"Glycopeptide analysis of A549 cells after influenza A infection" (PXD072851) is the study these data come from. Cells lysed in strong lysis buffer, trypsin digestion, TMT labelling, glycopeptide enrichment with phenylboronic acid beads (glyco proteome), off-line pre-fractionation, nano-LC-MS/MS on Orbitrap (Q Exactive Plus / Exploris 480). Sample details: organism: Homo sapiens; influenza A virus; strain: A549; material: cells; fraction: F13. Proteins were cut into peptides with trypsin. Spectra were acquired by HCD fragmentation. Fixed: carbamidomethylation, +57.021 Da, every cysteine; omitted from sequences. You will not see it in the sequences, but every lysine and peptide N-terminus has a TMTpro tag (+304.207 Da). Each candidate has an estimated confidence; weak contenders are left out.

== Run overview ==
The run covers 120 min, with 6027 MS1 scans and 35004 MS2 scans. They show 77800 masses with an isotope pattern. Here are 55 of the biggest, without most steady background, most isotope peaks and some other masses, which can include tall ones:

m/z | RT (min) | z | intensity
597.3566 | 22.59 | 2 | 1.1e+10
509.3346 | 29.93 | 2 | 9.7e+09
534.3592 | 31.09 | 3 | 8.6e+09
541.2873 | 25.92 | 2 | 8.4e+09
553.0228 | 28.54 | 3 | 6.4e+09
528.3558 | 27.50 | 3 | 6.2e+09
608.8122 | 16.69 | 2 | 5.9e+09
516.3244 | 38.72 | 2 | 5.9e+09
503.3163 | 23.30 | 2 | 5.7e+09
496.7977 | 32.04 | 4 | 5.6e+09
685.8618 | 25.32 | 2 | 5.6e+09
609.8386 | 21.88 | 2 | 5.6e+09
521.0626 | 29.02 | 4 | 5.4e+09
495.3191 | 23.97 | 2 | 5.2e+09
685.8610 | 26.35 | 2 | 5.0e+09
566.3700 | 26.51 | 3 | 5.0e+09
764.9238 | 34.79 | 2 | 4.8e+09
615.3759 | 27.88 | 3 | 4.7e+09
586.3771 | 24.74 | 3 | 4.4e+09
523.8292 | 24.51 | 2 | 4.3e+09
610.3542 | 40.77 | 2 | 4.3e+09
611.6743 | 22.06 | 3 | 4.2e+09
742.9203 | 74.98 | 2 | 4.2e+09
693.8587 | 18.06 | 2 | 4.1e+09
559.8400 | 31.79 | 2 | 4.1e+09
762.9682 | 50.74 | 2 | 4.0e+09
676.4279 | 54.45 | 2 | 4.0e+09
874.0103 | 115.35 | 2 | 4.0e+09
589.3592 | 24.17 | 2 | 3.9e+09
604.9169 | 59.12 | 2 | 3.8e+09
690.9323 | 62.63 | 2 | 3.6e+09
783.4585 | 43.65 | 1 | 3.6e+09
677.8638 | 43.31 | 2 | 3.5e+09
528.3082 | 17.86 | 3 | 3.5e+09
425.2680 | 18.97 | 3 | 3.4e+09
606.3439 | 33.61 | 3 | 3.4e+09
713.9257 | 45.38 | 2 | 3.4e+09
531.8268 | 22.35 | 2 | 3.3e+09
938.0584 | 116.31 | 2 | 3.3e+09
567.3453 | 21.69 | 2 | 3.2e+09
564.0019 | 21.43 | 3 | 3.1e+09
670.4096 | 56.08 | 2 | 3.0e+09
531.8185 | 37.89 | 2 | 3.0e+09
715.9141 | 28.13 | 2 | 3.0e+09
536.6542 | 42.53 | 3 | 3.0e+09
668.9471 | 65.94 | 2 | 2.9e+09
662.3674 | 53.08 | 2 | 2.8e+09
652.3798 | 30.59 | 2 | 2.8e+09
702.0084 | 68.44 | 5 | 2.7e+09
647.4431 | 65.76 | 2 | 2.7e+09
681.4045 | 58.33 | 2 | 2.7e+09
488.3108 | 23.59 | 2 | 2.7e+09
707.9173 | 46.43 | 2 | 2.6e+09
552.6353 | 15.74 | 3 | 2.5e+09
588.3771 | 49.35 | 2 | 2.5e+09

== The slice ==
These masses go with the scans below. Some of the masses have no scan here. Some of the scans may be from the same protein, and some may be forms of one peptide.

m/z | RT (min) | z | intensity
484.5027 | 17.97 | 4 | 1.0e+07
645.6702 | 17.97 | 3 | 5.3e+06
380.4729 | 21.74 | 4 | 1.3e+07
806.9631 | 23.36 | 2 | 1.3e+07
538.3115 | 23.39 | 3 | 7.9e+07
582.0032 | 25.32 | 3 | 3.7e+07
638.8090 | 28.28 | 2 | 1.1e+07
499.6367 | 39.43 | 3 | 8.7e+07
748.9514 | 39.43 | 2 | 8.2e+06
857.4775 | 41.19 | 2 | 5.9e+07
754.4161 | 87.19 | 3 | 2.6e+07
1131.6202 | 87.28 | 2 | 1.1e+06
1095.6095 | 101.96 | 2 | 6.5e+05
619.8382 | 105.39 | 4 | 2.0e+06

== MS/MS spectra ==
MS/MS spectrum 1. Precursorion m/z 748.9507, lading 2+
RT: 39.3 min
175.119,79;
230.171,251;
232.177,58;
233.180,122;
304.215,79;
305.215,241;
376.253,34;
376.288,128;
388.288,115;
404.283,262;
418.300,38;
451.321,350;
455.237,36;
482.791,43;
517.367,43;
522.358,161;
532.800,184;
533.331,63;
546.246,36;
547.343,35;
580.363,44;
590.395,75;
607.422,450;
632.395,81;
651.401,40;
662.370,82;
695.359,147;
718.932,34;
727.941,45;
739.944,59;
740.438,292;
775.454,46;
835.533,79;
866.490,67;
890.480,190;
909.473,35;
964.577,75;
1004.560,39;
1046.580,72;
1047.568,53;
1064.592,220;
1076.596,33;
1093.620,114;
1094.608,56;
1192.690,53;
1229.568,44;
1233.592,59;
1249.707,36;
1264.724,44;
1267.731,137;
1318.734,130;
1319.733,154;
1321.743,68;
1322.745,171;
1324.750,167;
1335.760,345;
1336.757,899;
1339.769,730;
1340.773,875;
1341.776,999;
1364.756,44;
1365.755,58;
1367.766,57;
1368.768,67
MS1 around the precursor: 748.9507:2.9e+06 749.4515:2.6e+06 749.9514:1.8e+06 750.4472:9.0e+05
Hits: {"VEELDRK": "very high, 99%"}
Source protein: Structural maintenance of chromosomes protein 3 (SMC3, Q9UQE7)
Marked peaks: {"tag ion": 305.22, "a1": 376.29, "b1": 404.28, "y1": 451.32, "y5(2+)": 482.79, "b2": 533.33, "y2-17": 590.40, "y2": 607.42, "b3": 662.37, "precursor-18(2+)": 739.94, "precursor-17(2+)": 740.44, "b4": 775.45, "y4": 835.53, "b5": 890.48, "y5": 964.58, "b6": 1046.58, "y6-17": 1076.60, "y6": 1093.62}

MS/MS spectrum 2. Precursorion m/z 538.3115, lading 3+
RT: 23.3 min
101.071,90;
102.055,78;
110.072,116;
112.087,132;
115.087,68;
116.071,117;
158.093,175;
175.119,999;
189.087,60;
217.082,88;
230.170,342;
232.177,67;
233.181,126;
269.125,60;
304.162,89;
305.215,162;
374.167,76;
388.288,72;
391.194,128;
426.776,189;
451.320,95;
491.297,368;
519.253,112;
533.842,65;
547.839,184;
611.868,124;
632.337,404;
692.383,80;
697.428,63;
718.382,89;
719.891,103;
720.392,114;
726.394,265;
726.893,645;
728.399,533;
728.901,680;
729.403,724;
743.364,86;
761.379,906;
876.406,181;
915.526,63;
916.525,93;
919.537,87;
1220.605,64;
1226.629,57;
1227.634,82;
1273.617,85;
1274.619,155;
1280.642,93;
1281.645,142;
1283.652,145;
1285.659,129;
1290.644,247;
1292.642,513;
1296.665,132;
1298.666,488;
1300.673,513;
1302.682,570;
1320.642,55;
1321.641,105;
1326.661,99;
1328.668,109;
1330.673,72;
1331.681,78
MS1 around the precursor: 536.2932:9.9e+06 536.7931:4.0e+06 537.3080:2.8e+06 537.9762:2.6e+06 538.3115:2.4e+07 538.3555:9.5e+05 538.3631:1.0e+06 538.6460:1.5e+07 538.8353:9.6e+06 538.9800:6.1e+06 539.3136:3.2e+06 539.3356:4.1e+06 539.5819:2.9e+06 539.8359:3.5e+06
Hits: {"KDELQSER": "very high, 99%"}
Source protein: Structural maintenance of chromosomes protein 3 (SMC3, Q9UQE7)
Marked peaks: {"imm(Q)": 101.07, "imm(E)": 102.06, "imm(R-17)": 112.09, "y1-17": 158.09, "y1": 175.12, "y2": 304.16, "tag ion": 305.22, "y3-17": 374.17, "y3": 391.19, "b2(2+)": 426.78, "b3(2+)": 491.30, "y4": 519.25, "b4(2+)": 547.84, "b5(2+)": 611.87, "y5": 632.34, "y6-18": 743.36, "y6": 761.38, "y7": 876.41}

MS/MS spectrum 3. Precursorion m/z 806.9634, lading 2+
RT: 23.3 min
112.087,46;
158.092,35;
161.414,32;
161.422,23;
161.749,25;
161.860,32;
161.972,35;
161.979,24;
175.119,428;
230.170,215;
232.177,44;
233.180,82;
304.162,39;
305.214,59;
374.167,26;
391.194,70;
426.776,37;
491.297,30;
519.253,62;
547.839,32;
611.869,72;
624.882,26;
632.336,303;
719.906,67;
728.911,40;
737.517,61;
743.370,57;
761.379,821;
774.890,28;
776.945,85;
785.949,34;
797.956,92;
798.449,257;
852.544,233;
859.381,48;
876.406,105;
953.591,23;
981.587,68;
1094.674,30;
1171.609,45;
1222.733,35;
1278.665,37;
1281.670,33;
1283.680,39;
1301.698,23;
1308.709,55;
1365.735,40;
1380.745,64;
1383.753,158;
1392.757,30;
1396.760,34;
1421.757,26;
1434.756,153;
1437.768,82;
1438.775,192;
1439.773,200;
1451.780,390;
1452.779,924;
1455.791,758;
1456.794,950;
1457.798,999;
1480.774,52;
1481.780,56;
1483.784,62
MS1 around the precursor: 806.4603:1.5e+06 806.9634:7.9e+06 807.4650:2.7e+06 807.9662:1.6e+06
Same neutral mass as scan 2, at another charge and at about the same time. Shared peaks include that scan's b5(2+), y1, y2, y3, y4, y5, y6 and y7.
Hits: {"KDELQSER": "very high, 99%"}
Source protein: Structural maintenance of chromosomes protein 3 (SMC3, Q9UQE7)
Marked peaks: {"imm(R-17)": 112.09, "y1-17": 158.09, "y1": 175.12, "y2": 304.16, "tag ion": 305.21, "y3-17": 374.17, "y3": 391.19, "y4": 519.25, "b4(2+)": 547.84, "b5(2+)": 611.87, "y5": 632.34, "b7(2+)": 719.91, "b1": 737.52, "y6-18": 743.37, "y6": 761.38, "precursor-18(2+)": 797.96, "precursor-17(2+)": 798.45, "b2": 852.54, "y7-17": 859.38, "y7": 876.41, "a3": 953.59, "b3": 981.59, "b4": 1094.67, "b5": 1222.73}

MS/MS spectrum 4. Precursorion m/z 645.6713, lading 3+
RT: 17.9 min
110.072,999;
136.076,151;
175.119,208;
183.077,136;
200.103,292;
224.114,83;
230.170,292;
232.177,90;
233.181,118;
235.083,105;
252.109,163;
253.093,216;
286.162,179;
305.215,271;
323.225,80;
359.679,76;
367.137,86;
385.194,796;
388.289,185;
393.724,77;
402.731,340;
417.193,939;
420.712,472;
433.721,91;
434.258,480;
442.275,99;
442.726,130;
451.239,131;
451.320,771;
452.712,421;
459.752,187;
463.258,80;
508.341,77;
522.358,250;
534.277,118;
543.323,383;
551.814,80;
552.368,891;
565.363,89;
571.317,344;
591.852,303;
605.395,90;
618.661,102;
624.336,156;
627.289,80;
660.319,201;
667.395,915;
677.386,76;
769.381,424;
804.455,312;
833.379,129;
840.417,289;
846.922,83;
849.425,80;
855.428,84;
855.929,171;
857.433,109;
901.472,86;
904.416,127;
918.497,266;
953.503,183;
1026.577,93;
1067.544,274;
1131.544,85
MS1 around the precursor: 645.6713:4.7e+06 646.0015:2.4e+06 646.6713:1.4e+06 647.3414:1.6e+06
Hits: {"EHM[Oxidation]DAINHDTK": "very high, 99%"}
Source protein: Structural maintenance of chromosomes protein 3 (SMC3, Q9UQE7)
Marked peaks: {"imm(H)": 110.07, "int NH-28": 224.11, "int NH": 252.11, "int HD": 253.09, "b2(2+)": 286.16, "tag ion": 305.22, "b3(2+)": 359.68, "int NHD": 367.14, "y4-18(2+)": 393.72, "y4(2+)": 402.73, "b4(2+)": 417.19, "b1": 434.26, "y5-17(2+)": 451.24, "y1": 451.32, "b5(2+)": 452.71, "y5(2+)": 459.75, "a2": 543.32, "y7(2+)": 551.81, "y2": 552.37, "b2": 571.32, "precursor-64(3+)": 624.34, "y3": 667.40, "b4-64": 769.38, "y4": 804.46, "b4": 833.38, "b5-64": 840.42, "y5-17": 901.47, "b5": 904.42, "y5": 918.50, "b6-64": 953.50, "b7-64": 1067.54, "b7": 1131.54}

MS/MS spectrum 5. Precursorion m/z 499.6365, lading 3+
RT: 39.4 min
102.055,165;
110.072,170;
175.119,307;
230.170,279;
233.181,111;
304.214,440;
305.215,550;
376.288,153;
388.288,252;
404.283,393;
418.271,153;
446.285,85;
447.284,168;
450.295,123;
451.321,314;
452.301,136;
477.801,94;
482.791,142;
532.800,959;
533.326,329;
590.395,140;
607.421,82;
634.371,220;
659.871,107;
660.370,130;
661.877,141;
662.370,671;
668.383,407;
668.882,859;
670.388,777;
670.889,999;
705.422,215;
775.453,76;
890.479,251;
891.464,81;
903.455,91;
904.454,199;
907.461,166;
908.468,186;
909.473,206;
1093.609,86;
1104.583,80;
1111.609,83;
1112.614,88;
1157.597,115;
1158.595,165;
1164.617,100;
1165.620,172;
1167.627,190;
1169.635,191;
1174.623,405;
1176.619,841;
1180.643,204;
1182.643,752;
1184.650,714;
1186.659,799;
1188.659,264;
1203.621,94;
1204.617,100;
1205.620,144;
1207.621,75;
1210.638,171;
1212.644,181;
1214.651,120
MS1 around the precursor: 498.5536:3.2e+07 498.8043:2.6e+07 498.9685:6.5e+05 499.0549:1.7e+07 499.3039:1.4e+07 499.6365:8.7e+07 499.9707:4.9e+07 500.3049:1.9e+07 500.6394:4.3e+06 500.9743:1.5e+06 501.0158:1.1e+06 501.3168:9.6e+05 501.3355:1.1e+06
The same neutral mass as scan 1, at another charge and at about the same time. The peaks in common include scan 1's b2, b3, b4, b5, y1, y2, y5(2+) and y6.
Hits: {"VEELDRK": "very high, 99%"}
Source protein: Structural maintenance of chromosomes protein 3 (SMC3, Q9UQE7)
Marked peaks: {"imm(E)": 102.06, "y2(2+)": 304.21, "tag ion": 305.22, "a1": 376.29, "b1": 404.28, "y4(2+)": 418.27, "y1": 451.32, "y5(2+)": 482.79, "b2": 533.33, "y2-17": 590.40, "y2": 607.42, "a3": 634.37, "b3": 662.37, "y3-17": 705.42, "b4": 775.45, "b5": 890.48, "y6": 1093.61}

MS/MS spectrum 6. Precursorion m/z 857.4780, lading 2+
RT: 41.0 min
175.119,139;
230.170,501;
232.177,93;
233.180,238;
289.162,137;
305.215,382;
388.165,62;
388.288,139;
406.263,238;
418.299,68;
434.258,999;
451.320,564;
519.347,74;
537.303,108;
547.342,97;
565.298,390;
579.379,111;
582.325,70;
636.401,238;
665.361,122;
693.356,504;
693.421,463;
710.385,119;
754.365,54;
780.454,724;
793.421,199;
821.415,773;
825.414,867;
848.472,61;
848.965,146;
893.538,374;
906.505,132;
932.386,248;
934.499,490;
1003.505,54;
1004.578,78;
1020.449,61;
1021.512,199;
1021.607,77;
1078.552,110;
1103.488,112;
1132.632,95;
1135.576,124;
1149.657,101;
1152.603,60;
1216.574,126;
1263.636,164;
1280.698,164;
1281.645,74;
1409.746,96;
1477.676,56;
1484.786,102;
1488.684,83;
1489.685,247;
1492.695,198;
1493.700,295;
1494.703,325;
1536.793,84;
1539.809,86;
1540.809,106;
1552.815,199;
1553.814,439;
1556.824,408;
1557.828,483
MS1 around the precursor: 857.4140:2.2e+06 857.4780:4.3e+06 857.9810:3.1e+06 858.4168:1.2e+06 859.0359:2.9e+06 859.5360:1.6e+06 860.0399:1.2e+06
Hits: {"EMQQLSGGQK": "very high, 99%"}
Source protein: Structural maintenance of chromosomes protein 3 (SMC3, Q9UQE7)
Marked peaks: {"tag ion": 305.22, "int MQQ": 388.17, "a1": 406.26, "b1": 434.26, "y1": 451.32, "a2": 537.30, "b2": 565.30, "y2": 579.38, "y3": 636.40, "a3": 665.36, "b3": 693.36, "y4": 693.42, "y5": 780.45, "a4": 793.42, "b4": 821.42, "precursor-18(2+)": 848.47, "precursor-17(2+)": 848.97, "y6": 893.54, "a5": 906.51, "b5": 934.50, "y7-17": 1004.58, "y7": 1021.61, "b7": 1078.55, "y8-17": 1132.63, "b8": 1135.58, "y8": 1149.66, "b9": 1263.64, "y9": 1280.70}

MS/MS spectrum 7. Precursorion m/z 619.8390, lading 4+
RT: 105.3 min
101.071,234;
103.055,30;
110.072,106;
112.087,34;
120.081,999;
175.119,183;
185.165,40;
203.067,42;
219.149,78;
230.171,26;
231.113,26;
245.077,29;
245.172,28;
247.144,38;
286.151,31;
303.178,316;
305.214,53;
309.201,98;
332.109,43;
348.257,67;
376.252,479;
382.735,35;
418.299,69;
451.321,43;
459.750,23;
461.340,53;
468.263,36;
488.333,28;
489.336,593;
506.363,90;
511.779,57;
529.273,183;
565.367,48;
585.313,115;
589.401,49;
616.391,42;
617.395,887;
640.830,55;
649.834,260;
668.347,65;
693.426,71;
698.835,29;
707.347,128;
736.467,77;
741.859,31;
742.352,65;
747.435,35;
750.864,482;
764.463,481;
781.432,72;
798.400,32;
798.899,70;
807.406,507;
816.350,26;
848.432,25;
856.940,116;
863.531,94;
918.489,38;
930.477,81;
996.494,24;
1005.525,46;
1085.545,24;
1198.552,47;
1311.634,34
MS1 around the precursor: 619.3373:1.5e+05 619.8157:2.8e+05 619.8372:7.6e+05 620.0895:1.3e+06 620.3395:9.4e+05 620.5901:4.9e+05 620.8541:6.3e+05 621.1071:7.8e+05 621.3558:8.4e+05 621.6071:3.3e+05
Hits: {"AIQFVLSDEFSHLRPEQR": "very high, 99%"}
Source protein: Structural maintenance of chromosomes protein 3 (SMC3, Q9UQE7)
Marked peaks: {"imm(Q)": 101.07, "imm(H)": 110.07, "imm(R-17)": 112.09, "imm(F)": 120.08, "y1": 175.12, "int SD": 203.07, "int FV-28": 219.15, "int DE": 245.08, "int FV": 247.14, "y2-17": 286.15, "y2": 303.18, "tag ion": 305.21, "int SDE": 332.11, "a1": 348.26, "b1": 376.25, "y7-17(2+)": 459.75, "a2": 461.34, "y7(2+)": 468.26, "b2": 489.34, "y8(2+)": 511.78, "y4": 529.27, "y9(2+)": 585.31, "a3": 589.40, "b3": 617.40, "y10-18(2+)": 640.83, "y10(2+)": 649.83, "y5-17": 668.35, "y11-17(2+)": 698.84, "y11(2+)": 707.35, "a4": 736.47, "y12-18(2+)": 741.86, "y12-17(2+)": 742.35, "b4-17": 747.44, "y12(2+)": 750.86, "b4": 764.46, "y6-17": 781.43, "y13-18(2+)": 798.40, "y13-17(2+)": 798.90, "y13(2+)": 807.41, "y14-17(2+)": 848.43, "y14(2+)": 856.94, "b5": 863.53, "y7-17": 918.49, "y15(2+)": 930.48, "y8-17": 1005.53}

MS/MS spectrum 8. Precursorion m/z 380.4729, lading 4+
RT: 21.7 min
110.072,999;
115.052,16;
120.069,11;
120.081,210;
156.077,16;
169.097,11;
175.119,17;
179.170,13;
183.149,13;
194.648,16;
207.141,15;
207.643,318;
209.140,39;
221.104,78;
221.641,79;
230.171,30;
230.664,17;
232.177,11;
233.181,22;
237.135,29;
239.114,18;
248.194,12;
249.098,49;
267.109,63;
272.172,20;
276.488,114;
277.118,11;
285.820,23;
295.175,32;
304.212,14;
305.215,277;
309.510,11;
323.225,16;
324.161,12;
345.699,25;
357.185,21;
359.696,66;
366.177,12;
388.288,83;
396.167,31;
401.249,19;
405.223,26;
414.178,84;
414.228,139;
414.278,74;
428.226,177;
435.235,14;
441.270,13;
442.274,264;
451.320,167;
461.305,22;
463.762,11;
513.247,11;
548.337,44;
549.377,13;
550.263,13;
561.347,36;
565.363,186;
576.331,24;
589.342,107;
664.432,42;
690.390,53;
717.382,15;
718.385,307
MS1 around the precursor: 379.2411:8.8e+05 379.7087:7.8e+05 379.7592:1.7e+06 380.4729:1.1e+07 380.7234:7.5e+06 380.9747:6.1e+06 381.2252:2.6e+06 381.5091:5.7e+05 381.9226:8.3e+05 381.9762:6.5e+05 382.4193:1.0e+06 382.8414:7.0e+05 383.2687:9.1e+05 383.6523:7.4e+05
Hits: {"HFEHVNK": "very high, 99%"}
Source protein: High affinity cAMP-specific and IBMX-insensitive 3',5'-cyclic phosphodiesterase 8A (PDE8A, O60658) (or a close relative)
Marked peaks: {"imm(H)": 110.07, "imm(F)": 120.08, "int HV-28": 209.14, "b1(2+)": 221.64, "int HV": 237.14, "int EH-28": 239.11, "int EH-18": 249.10, "int EH": 267.11, "int FE": 277.12, "b4(3+)": 285.82, "b2(2+)": 295.18, "tag ion": 305.22, "b3(2+)": 359.70, "int EHV": 366.18, "int FEH-18": 396.17, "y4(2+)": 401.25, "int FEH": 414.18, "a1": 414.28, "b4(2+)": 428.23, "b1": 442.27, "y1": 451.32, "int FEHV": 513.25, "y2-17": 548.34, "a2": 561.35, "y2": 565.36, "b2": 589.34, "y3": 664.43, "a3": 690.39, "b3": 718.39}

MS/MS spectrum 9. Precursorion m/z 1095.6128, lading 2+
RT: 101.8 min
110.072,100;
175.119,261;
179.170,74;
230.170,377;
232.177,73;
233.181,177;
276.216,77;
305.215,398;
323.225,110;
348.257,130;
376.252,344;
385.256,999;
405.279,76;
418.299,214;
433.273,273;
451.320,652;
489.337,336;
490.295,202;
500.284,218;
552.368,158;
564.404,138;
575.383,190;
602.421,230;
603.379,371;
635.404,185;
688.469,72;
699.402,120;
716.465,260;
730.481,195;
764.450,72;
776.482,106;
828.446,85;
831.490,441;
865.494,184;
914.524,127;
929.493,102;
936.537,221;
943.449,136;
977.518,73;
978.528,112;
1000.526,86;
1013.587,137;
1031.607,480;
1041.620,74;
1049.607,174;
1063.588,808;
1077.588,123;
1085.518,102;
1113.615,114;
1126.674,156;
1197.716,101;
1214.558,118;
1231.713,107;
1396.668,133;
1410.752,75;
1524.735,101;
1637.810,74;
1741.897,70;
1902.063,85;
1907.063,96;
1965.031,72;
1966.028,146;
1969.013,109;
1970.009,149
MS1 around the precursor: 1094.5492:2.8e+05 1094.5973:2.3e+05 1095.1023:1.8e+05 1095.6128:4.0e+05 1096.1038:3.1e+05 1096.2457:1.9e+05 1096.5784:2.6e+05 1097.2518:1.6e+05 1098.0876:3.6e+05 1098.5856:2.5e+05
Hits: {"QGIIDM[Oxidation]VLATEM[Oxidation]TK": "high, 90%"}
Source protein: High affinity cAMP-specific and IBMX-insensitive 3',5'-cyclic phosphodiesterase 8A (PDE8A, O60658)
Marked peaks: {"tag ion": 305.22, "a1": 405.28, "b1": 433.27, "y1": 451.32, "b2": 490.30, "y2": 552.37, "a3": 575.38, "b3": 603.38, "y3-64": 635.40, "a4": 688.47, "y3": 699.40, "b4": 716.47, "y4-64": 764.45, "y4": 828.45, "b5": 831.49, "y5-64": 865.49, "b6-64": 914.52, "y5": 929.49, "y6-64": 936.54, "b6": 978.53, "y6": 1000.53, "b7": 1077.59, "y7": 1113.62, "b8-64": 1126.67, "b9-64": 1197.72, "y10-64": 1410.75}

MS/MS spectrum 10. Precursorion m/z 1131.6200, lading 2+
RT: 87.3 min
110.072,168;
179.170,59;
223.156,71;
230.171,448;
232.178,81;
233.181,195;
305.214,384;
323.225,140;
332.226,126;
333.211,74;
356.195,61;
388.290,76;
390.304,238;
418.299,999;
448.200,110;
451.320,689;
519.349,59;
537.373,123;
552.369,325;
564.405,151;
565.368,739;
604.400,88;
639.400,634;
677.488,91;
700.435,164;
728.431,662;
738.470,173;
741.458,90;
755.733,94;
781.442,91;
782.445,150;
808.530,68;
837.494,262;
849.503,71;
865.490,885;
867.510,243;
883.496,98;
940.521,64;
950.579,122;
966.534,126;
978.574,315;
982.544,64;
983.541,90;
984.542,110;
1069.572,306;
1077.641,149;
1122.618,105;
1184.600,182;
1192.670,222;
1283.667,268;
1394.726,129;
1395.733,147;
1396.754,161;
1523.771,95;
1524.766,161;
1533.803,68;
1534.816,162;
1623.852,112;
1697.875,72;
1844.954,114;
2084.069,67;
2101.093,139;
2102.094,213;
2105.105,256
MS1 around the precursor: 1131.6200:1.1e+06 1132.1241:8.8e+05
Hits: {"LFYHIVDSDEVSTK at M+1": "very high, 99%"}
Source protein: Structural maintenance of chromosomes protein 3 (SMC3, Q9UQE7)
Marked peaks: {"imm(H)": 110.07, "tag ion": 305.21, "a1": 390.30, "b1": 418.30, "int FYH": 448.20, "y1": 451.32, "a2": 537.37, "y2": 552.37, "b2": 565.37, "y3": 639.40, "a3": 700.44, "b3": 728.43, "y4": 738.47, "a4": 837.49, "y5-18": 849.50, "b4": 865.49, "y5": 867.51, "a5": 950.58, "b5": 978.57, "y6": 982.54, "y6 13C": 983.54, "y6 13C2": 984.54, "y7": 1069.57, "b6": 1077.64, "y8": 1184.60, "b7": 1192.67, "y9": 1283.67, "b9": 1394.73, "b9 13C": 1395.73, "y10": 1396.75, "b10": 1523.77, "b10 13C": 1524.77, "y11": 1533.80, "y11 13C": 1534.82}

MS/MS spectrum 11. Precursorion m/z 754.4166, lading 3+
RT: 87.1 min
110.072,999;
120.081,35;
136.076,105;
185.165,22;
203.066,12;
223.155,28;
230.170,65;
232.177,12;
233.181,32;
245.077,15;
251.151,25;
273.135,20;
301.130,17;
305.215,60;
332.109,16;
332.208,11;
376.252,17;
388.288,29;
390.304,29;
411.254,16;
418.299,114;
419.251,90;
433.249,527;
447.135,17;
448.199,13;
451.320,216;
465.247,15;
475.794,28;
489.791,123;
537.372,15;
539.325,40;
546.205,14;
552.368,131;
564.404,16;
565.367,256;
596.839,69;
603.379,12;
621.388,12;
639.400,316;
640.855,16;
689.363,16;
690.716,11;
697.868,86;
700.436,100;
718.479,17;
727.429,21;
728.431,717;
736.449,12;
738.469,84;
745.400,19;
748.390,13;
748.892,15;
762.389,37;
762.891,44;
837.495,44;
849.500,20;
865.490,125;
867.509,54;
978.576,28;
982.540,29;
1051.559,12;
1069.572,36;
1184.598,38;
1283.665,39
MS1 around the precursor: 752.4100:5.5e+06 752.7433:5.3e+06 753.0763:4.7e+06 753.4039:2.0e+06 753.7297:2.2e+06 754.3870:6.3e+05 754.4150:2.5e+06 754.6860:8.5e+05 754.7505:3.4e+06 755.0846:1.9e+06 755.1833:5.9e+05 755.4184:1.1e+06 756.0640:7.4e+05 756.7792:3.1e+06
Hits: {"LFYHIVDSDEVSTK": "very high, 99%"}
Source protein: Structural maintenance of chromosomes protein 3 (SMC3, Q9UQE7)
Marked peaks: {"imm(H)": 110.07, "imm(F)": 120.08, "imm(Y)": 136.08, "int DS": 203.07, "int HI-28": 223.16, "int DE": 245.08, "int HI": 251.15, "int YH-28": 273.14, "int YH": 301.13, "tag ion": 305.22, "int SDE": 332.11, "a1": 390.30, "b1": 418.30, "b4(2+)": 433.25, "int DSDE": 447.14, "int FYH": 448.20, "y1": 451.32, "int HIVD": 465.25, "b5(2+)": 489.79, "a2": 537.37, "b6(2+)": 539.33, "y2": 552.37, "b2": 565.37, "b7(2+)": 596.84, "y3-18": 621.39, "y3": 639.40, "b9(2+)": 697.87, "a3": 700.44, "b3": 728.43, "y4": 738.47, "b10(2+)": 762.39, "b10(2+) 13C": 762.89, "a4": 837.50, "y5-18": 849.50, "b4": 865.49, "y5": 867.51, "b5": 978.58, "y6": 982.54, "y7-18": 1051.56, "y7": 1069.57, "y8": 1184.60, "y9": 1283.67}

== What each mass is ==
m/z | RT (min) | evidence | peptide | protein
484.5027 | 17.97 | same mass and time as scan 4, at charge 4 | EHM[Oxidation]DAINHDTK | SMC3
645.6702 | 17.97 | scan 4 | EHM[Oxidation]DAINHDTK | SMC3
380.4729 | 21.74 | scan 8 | HFEHVNK | PDE8A (or a close relative)
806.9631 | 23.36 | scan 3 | KDELQSER | SMC3
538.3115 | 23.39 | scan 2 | KDELQSER | SMC3
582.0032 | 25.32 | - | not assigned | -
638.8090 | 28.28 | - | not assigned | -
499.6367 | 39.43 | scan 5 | VEELDRK | SMC3
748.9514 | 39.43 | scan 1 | VEELDRK | SMC3
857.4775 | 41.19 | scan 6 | EMQQLSGGQK | SMC3
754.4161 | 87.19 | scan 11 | LFYHIVDSDEVSTK | SMC3
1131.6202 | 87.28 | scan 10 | LFYHIVDSDEVSTK at M+1 | SMC3
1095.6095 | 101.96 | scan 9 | QGIIDM[Oxidation]VLATEM[Oxidation]TK | PDE8A
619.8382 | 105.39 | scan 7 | AIQFVLSDEFSHLRPEQR | SMC3

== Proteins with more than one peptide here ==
- Scans 1, 2, 3, 4, 5, 6, 7, 10 and 11: 6 peptides of Structural maintenance of chromosomes protein 3 (SMC3, Q9UQE7). These scans cover residues 44-61, 448-454, 462-469, 558-571, 910-920 and 1111-1120 of its 1217 residues.
- Scans 8 and 9: 2 peptides of High affinity cAMP-specific and IBMX-insensitive 3',5'-cyclic phosphodiesterase 8A (PDE8A, O60658). These scans cover residues 659-679 of its 829 residues. 1 of the peptides could also come from a close relative.